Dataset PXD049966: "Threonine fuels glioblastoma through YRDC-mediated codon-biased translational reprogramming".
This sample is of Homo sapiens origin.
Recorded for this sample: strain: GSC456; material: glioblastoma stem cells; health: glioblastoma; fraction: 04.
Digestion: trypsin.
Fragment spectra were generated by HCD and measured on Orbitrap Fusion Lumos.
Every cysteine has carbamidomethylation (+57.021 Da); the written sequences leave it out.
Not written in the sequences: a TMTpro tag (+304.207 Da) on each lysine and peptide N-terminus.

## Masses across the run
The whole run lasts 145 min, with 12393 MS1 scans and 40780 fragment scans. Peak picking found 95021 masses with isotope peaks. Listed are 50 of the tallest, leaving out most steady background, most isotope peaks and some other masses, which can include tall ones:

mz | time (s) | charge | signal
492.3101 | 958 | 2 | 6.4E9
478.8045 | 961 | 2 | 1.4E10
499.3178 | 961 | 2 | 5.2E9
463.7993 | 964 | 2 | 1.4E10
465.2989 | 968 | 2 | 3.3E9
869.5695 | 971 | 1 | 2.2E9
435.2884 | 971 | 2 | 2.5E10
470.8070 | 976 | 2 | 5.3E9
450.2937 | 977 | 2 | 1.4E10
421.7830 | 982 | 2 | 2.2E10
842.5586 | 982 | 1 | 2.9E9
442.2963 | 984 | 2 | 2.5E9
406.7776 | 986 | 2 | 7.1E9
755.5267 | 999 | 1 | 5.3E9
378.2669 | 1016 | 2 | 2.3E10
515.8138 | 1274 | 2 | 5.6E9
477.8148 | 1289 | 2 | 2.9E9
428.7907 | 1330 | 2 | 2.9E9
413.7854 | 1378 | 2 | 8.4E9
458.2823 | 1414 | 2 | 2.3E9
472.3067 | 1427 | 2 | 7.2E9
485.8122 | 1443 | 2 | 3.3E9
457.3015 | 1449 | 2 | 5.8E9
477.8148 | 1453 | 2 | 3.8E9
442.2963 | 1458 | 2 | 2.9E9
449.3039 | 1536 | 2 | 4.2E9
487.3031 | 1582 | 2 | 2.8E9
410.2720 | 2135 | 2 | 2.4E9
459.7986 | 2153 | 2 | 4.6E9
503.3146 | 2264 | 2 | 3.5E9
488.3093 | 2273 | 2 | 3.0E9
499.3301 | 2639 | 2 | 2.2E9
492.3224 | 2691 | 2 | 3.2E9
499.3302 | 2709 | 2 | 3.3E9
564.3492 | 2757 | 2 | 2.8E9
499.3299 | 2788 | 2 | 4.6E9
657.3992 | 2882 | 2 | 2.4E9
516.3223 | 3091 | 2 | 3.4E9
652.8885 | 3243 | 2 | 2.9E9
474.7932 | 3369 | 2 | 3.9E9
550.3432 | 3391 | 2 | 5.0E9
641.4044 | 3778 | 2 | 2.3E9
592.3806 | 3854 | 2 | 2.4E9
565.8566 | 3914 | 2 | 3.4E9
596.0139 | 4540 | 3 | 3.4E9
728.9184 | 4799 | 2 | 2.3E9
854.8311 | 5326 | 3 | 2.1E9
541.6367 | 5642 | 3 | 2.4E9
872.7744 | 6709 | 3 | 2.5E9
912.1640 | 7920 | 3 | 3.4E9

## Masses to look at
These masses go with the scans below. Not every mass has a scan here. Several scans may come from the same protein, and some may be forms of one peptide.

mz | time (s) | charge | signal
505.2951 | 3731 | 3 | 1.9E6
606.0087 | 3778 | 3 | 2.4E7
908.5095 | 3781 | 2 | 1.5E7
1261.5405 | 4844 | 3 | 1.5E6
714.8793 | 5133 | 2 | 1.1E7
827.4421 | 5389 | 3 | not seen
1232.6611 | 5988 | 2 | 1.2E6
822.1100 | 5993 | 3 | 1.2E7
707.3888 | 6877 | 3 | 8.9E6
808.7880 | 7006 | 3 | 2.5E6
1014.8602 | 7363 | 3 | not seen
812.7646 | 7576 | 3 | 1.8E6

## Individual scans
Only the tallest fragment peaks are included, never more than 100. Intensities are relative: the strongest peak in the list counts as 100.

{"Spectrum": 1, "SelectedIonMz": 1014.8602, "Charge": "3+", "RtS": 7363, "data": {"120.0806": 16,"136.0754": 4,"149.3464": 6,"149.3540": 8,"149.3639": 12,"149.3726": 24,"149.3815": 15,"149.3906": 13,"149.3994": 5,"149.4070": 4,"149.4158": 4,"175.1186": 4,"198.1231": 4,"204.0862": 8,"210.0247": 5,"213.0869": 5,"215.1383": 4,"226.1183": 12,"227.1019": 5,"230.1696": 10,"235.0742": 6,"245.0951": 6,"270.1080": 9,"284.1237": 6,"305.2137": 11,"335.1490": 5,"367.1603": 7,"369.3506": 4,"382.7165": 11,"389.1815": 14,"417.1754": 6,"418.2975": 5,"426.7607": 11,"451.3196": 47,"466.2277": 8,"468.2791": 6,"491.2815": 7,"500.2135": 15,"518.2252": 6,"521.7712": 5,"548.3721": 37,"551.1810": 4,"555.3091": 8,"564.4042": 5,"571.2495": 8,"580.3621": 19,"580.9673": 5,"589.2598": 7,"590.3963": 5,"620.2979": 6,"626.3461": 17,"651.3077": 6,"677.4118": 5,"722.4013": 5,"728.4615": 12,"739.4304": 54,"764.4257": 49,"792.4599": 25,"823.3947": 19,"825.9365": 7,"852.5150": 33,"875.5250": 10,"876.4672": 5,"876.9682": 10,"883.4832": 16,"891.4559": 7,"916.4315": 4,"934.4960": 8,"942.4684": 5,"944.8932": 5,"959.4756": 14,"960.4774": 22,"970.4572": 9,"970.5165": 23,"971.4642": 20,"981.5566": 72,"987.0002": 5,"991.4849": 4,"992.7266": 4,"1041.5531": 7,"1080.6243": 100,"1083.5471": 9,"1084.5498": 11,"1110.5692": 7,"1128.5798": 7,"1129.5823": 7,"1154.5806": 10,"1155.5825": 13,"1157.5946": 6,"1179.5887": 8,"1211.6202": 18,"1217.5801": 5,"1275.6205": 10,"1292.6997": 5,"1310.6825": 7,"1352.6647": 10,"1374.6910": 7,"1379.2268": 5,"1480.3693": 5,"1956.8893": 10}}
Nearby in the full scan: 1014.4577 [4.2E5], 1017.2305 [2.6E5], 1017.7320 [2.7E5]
Peak labels: y1 at 451.32, y2 at 580.36, y4 at 883.48, y5 at 970.52, y6 at 1041.55, y7 at 1128.58, y8 at 1275.62, y9 at 1374.69, b1 at 468.28, b2 at 555.31, b3 at 626.35, b4 at 739.43, b5 at 852.52, b6 at 981.56, b7 at 1080.62, b9 at 1292.70, y3-H2O at 764.43, y3-H2O++ at 382.72, y7-H2O at 1110.57, y8-CH4SO at 1211.62, y9-CH4SO at 1310.68, internal PD at 213.09, internal M(+15.99)S at 235.07, internal PDG at 270.11, internal PDGF at 417.18, internal PDGFT at 518.23, internal PDGFTA at 589.26, Imm-F at 120.08, Imm-Y at 136.08, intact tag at 305.21, y7 isotope at 1129.58
Putative peptide: YSALIEVPDGFTAVM(+15.99)SASTW(+15.99)EK - 0.75 or something else - 0.25
From: Aminopeptidase B (RNPEP, Q9H4A4), if the peptide is right

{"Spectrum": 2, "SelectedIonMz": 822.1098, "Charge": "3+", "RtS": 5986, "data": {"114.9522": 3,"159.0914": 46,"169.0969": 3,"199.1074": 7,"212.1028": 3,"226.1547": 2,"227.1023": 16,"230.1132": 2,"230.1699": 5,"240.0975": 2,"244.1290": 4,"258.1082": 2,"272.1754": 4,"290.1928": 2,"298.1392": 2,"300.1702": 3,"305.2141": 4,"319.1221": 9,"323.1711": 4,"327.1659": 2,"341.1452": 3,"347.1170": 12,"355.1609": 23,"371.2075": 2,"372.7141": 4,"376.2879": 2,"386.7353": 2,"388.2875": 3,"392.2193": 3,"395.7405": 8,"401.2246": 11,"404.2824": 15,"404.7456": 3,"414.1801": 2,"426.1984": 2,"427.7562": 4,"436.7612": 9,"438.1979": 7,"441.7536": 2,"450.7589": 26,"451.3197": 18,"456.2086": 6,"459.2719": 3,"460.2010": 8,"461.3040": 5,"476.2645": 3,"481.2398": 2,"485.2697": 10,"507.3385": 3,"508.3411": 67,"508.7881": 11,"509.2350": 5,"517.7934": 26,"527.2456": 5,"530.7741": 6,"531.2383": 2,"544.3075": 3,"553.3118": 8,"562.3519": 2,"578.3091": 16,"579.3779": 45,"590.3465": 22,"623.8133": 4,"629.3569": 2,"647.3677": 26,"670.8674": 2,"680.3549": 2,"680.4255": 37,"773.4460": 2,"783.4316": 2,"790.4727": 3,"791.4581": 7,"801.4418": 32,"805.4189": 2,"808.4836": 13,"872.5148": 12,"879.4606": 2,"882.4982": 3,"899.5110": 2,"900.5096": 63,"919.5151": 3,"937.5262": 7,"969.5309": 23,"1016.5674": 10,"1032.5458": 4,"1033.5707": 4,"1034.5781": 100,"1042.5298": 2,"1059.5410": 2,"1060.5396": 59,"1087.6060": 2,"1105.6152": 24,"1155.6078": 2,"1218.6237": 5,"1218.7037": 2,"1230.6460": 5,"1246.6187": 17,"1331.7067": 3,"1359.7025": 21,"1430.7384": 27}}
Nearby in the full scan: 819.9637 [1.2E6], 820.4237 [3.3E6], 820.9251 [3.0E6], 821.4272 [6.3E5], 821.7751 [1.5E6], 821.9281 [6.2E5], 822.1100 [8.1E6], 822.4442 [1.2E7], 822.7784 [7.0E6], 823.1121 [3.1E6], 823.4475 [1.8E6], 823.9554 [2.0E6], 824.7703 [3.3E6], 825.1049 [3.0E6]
Peak labels: y1 at 451.32, y2 at 508.34, y3 at 579.38, y3++ at 290.19, y4 at 680.43, y5 at 808.48, y5++ at 404.75, y6 at 937.53, y7 at 1034.58, y7++ at 517.79, y8 at 1105.62, y8++ at 553.31, y9 at 1218.70, b1 at 404.28, b2 at 461.30, b3 at 590.35, b4 at 647.37, b6 at 801.44, b7 at 900.51, b8 at 1060.54, b9 at 1246.62, b10 at 1359.70, b11 at 1430.74, y5-H2O at 790.47, y5-NH3 at 791.46, y5-H2O++ at 395.74, y6-H2O at 919.52, y7-H2O at 1016.57, y7-H2O++ at 508.79, y8-H2O at 1087.61, y8-H2O++ at 544.31, b4-H2O at 629.36, b6-H2O at 783.43, b7-H2O at 882.50, b8-H2O at 1042.53, a1 at 376.29, a3 at 562.35, a6 at 773.45, a7 at 872.51, a8 at 1032.55, a9 at 1218.62, a10 at 1331.71, internal AP at 169.10, internal PE-CO at 199.11, internal GPG at 212.10, internal PE at 227.10, internal QT at 230.11, internal EQ-H2O at 240.10, internal EQ at 258.11, internal WL-CO at 272.18, internal APE at 298.14, internal WL at 300.17, internal CW-CO at 319.12, internal GEGP at 341.15, internal CW at 347.12, internal PEQ at 355.16, internal WLA at 371.21, internal PGVC at 414.18, internal APEQ at 426.20, internal PEQT at 456.21, internal CWL at 460.20, internal PEQTA at 527.25, internal CWLA at 531.24, Imm-W at 159.09, intact tag at 305.21
Putative peptide: VGEGPGVCWLAPEQTAGK - 0.99
From: Aminopeptidase B (RNPEP, Q9H4A4)

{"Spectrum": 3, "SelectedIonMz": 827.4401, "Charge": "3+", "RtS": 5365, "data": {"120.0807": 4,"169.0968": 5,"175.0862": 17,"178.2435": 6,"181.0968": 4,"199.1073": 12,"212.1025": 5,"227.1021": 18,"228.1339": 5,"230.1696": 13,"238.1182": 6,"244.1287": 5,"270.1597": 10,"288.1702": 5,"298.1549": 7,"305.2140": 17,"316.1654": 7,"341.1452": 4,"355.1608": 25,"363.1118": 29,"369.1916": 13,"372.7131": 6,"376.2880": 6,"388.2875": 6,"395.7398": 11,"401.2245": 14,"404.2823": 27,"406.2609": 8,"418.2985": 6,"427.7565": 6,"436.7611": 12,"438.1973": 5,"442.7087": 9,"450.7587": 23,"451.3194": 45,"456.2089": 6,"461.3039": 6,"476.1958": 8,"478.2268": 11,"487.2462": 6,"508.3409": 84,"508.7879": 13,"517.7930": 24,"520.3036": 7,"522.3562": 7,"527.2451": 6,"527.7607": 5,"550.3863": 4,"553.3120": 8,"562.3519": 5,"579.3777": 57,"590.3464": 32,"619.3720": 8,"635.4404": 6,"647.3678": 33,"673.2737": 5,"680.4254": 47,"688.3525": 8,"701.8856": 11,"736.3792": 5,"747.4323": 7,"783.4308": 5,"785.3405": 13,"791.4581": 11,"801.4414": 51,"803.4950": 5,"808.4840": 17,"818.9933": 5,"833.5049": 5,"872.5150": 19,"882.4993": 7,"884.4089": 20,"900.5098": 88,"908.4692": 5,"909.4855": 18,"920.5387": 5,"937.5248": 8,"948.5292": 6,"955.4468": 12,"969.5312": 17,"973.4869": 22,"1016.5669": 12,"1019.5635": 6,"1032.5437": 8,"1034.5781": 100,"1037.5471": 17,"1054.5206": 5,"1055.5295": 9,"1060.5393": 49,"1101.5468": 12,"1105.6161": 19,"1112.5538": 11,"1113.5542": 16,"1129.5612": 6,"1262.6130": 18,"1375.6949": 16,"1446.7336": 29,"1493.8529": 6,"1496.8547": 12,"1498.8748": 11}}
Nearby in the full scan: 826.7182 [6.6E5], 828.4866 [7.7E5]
Against scan 2, this peptide measures about 15.99 Da heavier. Recurring here: scan 2's y3, y4, y5, y6, y7, y7++, y8 and y8++. Shifted by that mass: scan 2's b9 to 1262.61, b10 to 1375.69, b11 to 1446.73.
Peak labels: y1 at 451.32, y2 at 508.34, y3 at 579.38, y4 at 680.43, y5 at 808.48, y6 at 937.52, y7 at 1034.58, y7++ at 517.79, y8 at 1105.62, y8++ at 553.31, b1 at 404.28, b2 at 461.30, b3 at 590.35, b4 at 647.37, b6 at 801.44, b7 at 900.51, b8 at 1060.54, b9 at 1262.61, b10 at 1375.69, b11 at 1446.73, y5-NH3 at 791.46, y5-H2O++ at 395.74, y7-H2O at 1016.57, y7-H2O++ at 508.79, y10-H2O++ at 701.89, y14-H2O++ at 908.47, b6-H2O at 783.43, b7-H2O at 882.50, a1 at 376.29, a3 at 562.35, a4 at 619.37, a7 at 872.52, a8 at 1032.54, internal AP at 169.10, internal PE-CO at 199.11, internal GPG at 212.10, internal PE at 227.10, internal W(+15.99)L-CO at 288.17, internal W(+15.99)L at 316.17, internal GEGP at 341.15, internal PEQ at 355.16, internal CW(+15.99) at 363.11, internal PEQT at 456.21, internal CW(+15.99)L at 476.20, internal PEQTA at 527.25, intact tag at 305.21
Putative peptide: VGEGPGVCW(+15.99)LAPEQTAGK - 0.90
From: Aminopeptidase B (RNPEP, Q9H4A4)

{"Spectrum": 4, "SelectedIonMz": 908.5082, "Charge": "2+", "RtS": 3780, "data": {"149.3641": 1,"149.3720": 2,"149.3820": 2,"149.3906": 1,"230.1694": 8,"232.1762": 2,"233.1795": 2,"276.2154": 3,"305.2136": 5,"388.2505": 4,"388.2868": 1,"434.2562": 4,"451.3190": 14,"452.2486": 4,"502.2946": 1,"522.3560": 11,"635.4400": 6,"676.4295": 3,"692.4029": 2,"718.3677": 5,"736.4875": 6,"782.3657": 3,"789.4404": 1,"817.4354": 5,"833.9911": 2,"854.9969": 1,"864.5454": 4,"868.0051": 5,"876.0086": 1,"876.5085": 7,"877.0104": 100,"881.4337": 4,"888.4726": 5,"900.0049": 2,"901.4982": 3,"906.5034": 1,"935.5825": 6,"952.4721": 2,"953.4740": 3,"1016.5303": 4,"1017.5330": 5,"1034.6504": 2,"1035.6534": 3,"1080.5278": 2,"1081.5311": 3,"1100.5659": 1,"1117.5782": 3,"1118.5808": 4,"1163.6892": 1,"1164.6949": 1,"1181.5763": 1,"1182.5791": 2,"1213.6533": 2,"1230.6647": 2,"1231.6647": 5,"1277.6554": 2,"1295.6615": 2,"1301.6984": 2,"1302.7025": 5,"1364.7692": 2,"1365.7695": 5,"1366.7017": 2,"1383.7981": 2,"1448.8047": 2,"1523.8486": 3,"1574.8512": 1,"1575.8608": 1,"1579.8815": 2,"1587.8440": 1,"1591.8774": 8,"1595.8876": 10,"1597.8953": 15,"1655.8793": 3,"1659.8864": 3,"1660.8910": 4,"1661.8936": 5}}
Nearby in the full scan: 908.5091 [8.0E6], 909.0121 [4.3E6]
Peak labels: y1 at 451.32, y2 at 522.36, y3 at 635.44, y4 at 736.49, y5 at 864.55, y6 at 935.58, y7 at 1034.65, y8 at 1163.69, y11 at 1364.77, b1 at 452.25, b5 at 782.37, b6 at 881.43, b7 at 952.47, b8 at 1080.53, b9 at 1181.58, b3-CH4SO at 502.29, b5-CH4SO at 718.37, b6-CH4SO at 817.44, b7-CH4SO at 888.47, b8-CH4SO at 1016.53, b9-CH4SO at 1117.58, b10-CH4SO at 1230.66, b11-CH4SO at 1301.70, prec-CH4SO++ at 876.51, intact tag at 305.21, b8-CH4SO isotope at 1017.53, y8 isotope at 1164.69
Putative peptide: M(+15.99)GGSEVAQTLAK - 0.99
From: Aminopeptidase B (RNPEP, Q9H4A4)

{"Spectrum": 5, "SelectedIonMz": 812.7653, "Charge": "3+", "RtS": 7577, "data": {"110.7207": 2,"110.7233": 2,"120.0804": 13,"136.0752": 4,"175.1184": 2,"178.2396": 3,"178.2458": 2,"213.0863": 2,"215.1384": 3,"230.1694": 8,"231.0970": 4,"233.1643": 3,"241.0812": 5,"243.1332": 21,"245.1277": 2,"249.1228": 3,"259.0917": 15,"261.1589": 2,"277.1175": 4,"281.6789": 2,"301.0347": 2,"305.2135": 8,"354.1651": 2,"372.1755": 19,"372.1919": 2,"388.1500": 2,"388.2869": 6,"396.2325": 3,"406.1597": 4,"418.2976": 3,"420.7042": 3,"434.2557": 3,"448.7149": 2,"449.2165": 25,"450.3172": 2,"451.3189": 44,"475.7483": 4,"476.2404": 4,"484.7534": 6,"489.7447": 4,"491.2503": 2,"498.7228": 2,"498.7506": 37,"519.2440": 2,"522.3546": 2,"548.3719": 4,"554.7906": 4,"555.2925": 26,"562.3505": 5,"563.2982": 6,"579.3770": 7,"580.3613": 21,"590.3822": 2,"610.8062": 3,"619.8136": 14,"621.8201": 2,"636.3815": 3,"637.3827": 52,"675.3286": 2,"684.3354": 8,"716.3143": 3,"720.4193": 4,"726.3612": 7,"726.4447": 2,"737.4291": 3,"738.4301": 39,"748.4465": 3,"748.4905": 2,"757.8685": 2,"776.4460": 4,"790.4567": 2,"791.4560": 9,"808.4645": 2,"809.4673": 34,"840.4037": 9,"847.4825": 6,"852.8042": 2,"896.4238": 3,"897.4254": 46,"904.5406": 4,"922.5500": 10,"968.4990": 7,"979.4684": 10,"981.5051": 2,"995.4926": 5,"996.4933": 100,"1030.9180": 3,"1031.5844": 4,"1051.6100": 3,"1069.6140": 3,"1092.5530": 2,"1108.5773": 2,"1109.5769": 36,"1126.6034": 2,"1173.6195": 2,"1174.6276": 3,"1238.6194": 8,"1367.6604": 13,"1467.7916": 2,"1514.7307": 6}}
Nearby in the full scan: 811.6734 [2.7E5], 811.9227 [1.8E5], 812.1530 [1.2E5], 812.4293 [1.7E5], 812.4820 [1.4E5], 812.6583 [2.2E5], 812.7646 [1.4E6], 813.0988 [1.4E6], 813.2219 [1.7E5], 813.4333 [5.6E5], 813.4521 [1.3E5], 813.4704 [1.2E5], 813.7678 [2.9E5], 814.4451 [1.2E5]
Peak labels: y1 at 451.32, y2 at 580.36, y3 at 637.38, y4 at 738.43, y5 at 809.47, y6 at 922.55, y7 at 1069.61, b1 at 434.26, b2 at 563.30, b3 at 726.36, b4 at 840.40, b5 at 897.43, b6 at 996.49, b7 at 1109.58, b8 at 1238.62, b9 at 1367.66, b10 at 1514.73, y2-H2O at 562.35, y2-H2O++ at 281.68, y4-H2O at 720.42, y5-H2O at 791.46, y5-H2O++ at 396.23, y6-H2O at 904.54, y7-H2O at 1051.61, b6-NH3 at 979.47, b7-NH3 at 1092.55, a6 at 968.50, internal IE-CO at 215.14, internal EE-CO at 231.10, internal FL-CO at 233.16, internal EE-H2O at 241.08, internal IE at 243.13, internal EF-CO at 249.12, internal EE at 259.09, internal FL at 261.16, internal EF at 277.12, internal IEE-H2O at 354.17, internal IEE at 372.18, internal EEF-H2O at 388.15, internal EEF at 406.16, internal IEEF at 519.24, Imm-F at 120.08, Imm-Y at 136.08, intact tag at 305.21
Putative peptide: EEYNGVIEEFLATGEK - 0.99
From: Aminopeptidase B (RNPEP, Q9H4A4)

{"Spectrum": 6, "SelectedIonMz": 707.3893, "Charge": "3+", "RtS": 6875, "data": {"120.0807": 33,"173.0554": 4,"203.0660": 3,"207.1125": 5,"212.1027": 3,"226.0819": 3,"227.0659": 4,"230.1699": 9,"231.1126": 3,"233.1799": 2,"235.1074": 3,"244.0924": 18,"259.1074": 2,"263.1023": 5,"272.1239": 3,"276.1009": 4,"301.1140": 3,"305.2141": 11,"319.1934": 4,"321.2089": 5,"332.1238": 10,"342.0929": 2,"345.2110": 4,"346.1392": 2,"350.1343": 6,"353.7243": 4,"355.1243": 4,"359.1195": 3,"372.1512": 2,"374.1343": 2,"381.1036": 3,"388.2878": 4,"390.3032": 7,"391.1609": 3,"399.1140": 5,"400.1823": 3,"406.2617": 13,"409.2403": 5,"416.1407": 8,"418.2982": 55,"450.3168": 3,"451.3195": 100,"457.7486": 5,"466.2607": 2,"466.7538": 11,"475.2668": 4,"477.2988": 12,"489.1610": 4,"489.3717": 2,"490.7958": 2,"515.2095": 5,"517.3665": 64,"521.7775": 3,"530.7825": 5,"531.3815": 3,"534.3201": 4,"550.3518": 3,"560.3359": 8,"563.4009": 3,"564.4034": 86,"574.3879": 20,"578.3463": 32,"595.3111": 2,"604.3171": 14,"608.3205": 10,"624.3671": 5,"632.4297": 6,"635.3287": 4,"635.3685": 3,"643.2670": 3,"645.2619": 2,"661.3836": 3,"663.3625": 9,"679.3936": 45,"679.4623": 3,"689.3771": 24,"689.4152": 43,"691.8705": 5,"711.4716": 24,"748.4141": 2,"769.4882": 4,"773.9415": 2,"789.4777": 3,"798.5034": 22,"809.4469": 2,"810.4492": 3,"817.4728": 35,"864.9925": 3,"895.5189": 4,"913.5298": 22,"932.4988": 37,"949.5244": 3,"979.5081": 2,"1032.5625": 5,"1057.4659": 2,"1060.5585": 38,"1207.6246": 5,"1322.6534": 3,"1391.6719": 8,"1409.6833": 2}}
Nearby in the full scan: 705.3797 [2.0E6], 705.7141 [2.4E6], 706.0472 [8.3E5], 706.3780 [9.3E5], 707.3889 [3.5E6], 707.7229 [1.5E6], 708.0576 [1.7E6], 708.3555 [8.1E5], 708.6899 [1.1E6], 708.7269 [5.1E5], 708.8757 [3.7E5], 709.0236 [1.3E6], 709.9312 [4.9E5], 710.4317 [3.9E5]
Peak labels: y1 at 451.32, y2 at 564.40, y3 at 711.47, y4 at 798.50, y5 at 913.53, b1 at 418.30, b2 at 517.37, b3 at 574.39, b4 at 689.42, b5 at 817.47, b6 at 932.50, b7 at 1060.56, b8 at 1207.62, b9 at 1322.65, b10 at 1409.68, y5-H2O at 895.52, b10-H2O at 1391.67, a1 at 390.30, a2 at 489.37, a5 at 789.48, a7 at 1032.56, internal GD at 173.06, internal DS at 203.07, internal SF-CO at 207.11, internal SF at 235.11, internal DQ at 244.09, internal FD at 263.10, internal VGD at 272.12, internal GDQ at 301.11, internal FDS-H2O at 332.12, internal FDS at 350.13, internal DQD at 359.12, internal QDQ at 372.15, internal DQF at 391.16, internal VGDQ at 400.18, internal GDQD at 416.14, Imm-F at 120.08, intact tag at 305.21
Putative peptide: LVGDQDQFDSFLK - 0.99
From: Aminopeptidase B (RNPEP, Q9H4A4)

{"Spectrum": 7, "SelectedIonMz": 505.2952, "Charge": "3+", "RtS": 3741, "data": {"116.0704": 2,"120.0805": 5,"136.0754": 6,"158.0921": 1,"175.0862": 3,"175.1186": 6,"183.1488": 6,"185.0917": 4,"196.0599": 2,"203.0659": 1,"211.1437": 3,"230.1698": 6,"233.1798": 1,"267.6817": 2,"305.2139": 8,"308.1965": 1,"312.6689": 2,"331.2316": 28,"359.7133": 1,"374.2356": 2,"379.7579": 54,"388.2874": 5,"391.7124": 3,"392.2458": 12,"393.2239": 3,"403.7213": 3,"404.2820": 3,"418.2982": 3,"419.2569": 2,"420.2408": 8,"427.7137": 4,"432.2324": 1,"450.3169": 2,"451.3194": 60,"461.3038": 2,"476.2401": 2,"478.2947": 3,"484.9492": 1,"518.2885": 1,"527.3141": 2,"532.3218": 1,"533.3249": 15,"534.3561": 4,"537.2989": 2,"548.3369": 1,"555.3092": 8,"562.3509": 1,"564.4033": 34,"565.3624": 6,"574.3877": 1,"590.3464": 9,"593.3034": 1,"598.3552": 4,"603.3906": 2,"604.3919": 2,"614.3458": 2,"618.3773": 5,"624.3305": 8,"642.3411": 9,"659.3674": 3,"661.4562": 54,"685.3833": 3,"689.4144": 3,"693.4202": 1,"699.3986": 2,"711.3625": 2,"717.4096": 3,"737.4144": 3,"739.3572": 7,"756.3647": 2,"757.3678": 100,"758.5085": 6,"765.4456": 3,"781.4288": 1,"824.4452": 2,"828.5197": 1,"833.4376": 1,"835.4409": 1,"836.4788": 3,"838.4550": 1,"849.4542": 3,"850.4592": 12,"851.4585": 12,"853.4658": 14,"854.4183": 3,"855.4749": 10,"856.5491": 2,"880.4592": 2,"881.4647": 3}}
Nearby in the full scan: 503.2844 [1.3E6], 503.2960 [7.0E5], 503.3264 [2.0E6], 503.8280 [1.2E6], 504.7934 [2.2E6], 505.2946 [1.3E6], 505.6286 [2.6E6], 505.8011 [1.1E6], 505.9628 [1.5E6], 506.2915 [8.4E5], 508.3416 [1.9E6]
Peak labels: nothing assigned
Putative peptide: no reliable match

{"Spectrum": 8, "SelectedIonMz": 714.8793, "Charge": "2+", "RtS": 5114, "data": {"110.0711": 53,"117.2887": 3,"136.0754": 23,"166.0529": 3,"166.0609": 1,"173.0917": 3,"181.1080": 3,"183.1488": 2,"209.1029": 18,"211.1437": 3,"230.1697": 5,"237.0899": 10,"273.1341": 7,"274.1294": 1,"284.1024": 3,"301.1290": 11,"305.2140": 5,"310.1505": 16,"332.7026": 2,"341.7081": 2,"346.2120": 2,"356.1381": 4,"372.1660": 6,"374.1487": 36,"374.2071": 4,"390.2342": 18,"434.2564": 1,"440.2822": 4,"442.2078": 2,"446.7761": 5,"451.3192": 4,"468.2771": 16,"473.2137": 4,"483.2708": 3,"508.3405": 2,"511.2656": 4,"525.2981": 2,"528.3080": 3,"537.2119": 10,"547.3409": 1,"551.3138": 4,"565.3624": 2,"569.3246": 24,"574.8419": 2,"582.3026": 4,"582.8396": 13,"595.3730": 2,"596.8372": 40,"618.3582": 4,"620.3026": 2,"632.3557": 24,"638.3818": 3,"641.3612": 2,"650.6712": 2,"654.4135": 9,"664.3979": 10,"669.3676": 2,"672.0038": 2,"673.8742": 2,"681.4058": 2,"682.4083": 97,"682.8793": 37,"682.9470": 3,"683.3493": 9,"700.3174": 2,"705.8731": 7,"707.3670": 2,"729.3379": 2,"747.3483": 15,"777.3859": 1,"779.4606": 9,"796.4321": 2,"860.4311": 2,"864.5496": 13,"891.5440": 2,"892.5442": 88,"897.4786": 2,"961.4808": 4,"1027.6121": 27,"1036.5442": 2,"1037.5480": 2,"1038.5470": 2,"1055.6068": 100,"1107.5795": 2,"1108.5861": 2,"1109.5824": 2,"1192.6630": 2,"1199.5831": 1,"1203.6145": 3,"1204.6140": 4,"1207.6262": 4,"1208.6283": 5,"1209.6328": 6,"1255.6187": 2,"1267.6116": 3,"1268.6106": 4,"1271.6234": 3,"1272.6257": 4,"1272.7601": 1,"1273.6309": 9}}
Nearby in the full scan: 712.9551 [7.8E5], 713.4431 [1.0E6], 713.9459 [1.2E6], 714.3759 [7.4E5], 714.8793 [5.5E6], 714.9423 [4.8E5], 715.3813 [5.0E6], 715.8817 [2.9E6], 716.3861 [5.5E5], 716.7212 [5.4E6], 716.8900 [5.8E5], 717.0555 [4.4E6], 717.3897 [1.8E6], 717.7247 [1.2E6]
Peak labels: y1 at 166.05, y2 at 237.09, y3 at 374.15, y4 at 537.21, y6 at 747.35, y7 at 860.43, y8 at 961.48, b1 at 468.28, b2 at 569.32, b3 at 682.41, b4 at 779.46, b5 at 892.54, b6 at 1055.61, b7 at 1192.66, b7++ at 596.84, b8++ at 632.36, y2-CH4SO at 173.09, y3-CH4SO at 310.15, y3-H2O at 356.14, y4-CH4SO at 473.21, y6-CH4SO at 683.35, y7-CH4SO at 796.43, y8-CH4SO at 897.48, b2-H2O at 551.31, b3-H2O at 664.40, a1 at 440.28, a3 at 654.41, a5 at 864.55, a6 at 1027.61, prec-CH4SO++ at 682.88, prec-H2O++ at 705.87, internal HA-CO at 181.11, internal LP-CO at 183.15, internal HA at 209.10, internal LP at 211.14, internal YH-CO at 273.13, internal YH at 301.13, internal YHA at 372.17, internal PLY at 374.21, internal PLYH at 511.27, internal PLYHA at 582.30, Imm-H at 110.07, Imm-Y at 136.08, intact tag at 305.21
Putative peptide: YTLPLYHAM(+15.99) - 0.99
From: Aminopeptidase B (RNPEP, Q9H4A4)

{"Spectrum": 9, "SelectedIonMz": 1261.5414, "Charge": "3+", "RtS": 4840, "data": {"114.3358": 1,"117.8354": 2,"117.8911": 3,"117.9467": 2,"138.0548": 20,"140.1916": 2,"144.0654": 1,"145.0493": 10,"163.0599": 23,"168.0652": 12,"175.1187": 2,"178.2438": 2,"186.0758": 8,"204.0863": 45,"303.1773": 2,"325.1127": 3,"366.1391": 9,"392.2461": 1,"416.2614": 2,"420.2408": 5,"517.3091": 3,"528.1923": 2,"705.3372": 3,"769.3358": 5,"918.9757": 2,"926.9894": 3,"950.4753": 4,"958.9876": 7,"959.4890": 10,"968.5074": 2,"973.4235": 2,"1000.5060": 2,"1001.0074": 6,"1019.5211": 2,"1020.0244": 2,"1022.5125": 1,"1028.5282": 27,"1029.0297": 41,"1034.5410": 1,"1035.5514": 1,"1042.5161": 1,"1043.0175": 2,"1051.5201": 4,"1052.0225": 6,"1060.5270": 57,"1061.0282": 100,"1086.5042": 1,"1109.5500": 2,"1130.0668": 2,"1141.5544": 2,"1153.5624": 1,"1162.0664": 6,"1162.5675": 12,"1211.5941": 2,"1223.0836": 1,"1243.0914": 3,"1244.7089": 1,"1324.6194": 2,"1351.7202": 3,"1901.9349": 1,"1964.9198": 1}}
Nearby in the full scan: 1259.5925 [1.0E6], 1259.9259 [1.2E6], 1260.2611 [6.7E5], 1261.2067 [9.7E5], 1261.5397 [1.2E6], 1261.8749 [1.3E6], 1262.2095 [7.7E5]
Peak labels: y1 at 175.12, y2 at 303.18, y3 at 416.26, y4 at 517.31, b1 at 420.24, b4 at 769.34, b6 at 973.42, b7 at 1086.50, b4-CH4SO at 705.34, b7-CH4SO at 1022.51, a1 at 392.25, HexNAc fragment oxonium at 138.05, HexNAc fragment oxonium at 144.07, HexNAc-2H2O oxonium at 168.07, HexNAc-H2O oxonium at 186.08, HexNAc oxonium at 204.09, HexHexNAc oxonium at 366.14, Hex2HexNAc oxonium at 528.19, Y0++ at 958.99, Y1++ at 1060.53, Y2++ at 1162.07, Y3++ at 1243.09, Y0++ isotope at 959.49, Y1++ isotope at 1061.03, Y2++ isotope at 1162.57
Putative peptide: DM(+15.99)SDGFISN(+1864.63)LTIQR selected as M+1 - 0.90
From: Isoform 2 of Prolyl 4-hydroxylase subunit alpha-1 (P4HA1, P13674-2) (or a close relative)

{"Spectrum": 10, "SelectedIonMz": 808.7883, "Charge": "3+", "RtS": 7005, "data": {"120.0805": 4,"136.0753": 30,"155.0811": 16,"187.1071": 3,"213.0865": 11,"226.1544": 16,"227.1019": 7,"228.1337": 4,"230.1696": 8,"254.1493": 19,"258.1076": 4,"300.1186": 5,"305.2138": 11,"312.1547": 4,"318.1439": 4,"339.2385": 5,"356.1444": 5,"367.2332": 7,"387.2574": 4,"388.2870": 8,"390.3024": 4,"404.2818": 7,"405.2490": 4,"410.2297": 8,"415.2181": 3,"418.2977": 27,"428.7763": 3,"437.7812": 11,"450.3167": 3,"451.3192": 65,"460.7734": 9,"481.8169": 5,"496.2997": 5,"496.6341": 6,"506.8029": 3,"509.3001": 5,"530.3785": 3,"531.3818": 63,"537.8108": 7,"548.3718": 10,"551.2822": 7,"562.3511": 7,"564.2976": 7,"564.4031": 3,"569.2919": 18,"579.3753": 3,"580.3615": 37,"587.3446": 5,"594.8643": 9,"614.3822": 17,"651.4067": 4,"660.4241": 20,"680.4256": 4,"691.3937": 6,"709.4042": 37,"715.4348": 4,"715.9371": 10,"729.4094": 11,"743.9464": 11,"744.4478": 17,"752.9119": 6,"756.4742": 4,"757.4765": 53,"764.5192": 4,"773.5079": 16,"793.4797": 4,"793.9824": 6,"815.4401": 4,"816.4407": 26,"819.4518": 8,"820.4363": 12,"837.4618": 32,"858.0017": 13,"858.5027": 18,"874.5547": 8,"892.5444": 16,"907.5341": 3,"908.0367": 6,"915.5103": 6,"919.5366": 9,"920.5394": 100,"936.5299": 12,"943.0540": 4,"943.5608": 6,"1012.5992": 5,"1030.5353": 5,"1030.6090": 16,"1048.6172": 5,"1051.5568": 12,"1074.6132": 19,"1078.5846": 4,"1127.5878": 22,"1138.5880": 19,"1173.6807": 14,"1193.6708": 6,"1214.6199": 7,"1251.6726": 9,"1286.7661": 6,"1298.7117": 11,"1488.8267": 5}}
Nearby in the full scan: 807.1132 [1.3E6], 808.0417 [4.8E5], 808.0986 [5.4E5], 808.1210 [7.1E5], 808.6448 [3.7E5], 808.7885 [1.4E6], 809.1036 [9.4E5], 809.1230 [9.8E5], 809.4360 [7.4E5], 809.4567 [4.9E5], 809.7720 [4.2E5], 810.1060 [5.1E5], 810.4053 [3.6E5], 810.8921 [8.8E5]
Peak labels: y1 at 451.32, y2 at 580.36, y3 at 709.40, y4 at 837.46, y5 at 936.53, y6 at 1051.56, y7 at 1138.59, y8 at 1251.67, y11++ at 752.91, b1 at 418.30, b2 at 531.38, b4 at 757.48, b5 at 920.54, b7 at 1074.61, b8 at 1173.68, b9 at 1286.77, b11 at 1488.83, y2-H2O at 562.35, y3-H2O at 691.39, y4-H2O at 819.45, y4-NH3 at 820.44, y4-H2O++ at 410.23, a1 at 390.30, a5 at 892.54, internal PG at 155.08, internal PE at 227.10, internal VQ at 228.13, internal PGV at 254.15, internal QE at 258.11, internal YPG at 318.14, internal PGVL at 367.23, internal VLSD at 415.22, internal PGVLSD at 569.29, Imm-Y at 136.08, intact tag at 305.21
Putative peptide: LLPEYPGVLSDVQEEK - 0.99
From: Dihydrofolate reductase (DHFR, P00374)

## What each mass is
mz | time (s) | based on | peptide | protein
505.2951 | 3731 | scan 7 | unassigned | -
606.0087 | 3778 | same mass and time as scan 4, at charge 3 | M(+15.99)GGSEVAQTLAK | RNPEP
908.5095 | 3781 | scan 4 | M(+15.99)GGSEVAQTLAK | RNPEP
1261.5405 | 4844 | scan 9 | DM(+15.99)SDGFISN(+1864.63)LTIQR selected as M+1 | P4HA1 (or a close relative)
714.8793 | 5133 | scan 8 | YTLPLYHAM(+15.99) | RNPEP
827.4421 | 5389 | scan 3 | VGEGPGVCW(+15.99)LAPEQTAGK | RNPEP
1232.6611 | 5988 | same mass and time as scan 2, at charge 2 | VGEGPGVCWLAPEQTAGK | RNPEP
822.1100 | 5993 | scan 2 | VGEGPGVCWLAPEQTAGK | RNPEP
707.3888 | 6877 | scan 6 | LVGDQDQFDSFLK | RNPEP
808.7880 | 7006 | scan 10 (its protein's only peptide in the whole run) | LLPEYPGVLSDVQEEK | DHFR (rests on one peptide)
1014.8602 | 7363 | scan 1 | YSALIEVPDGFTAVM(+15.99)SASTW(+15.99)EK (uncertain) | RNPEP, if the peptide is right
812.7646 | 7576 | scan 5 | EEYNGVIEEFLATGEK | RNPEP

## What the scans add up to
- Scans 2, 3, 4, 5, 6 and 8: 5 peptides of Aminopeptidase B (RNPEP, Q9H4A4). These scans cover residues 144-161, 261-276, 427-439 and 603-623 of its 650 residues. Scan 1 may belong here too.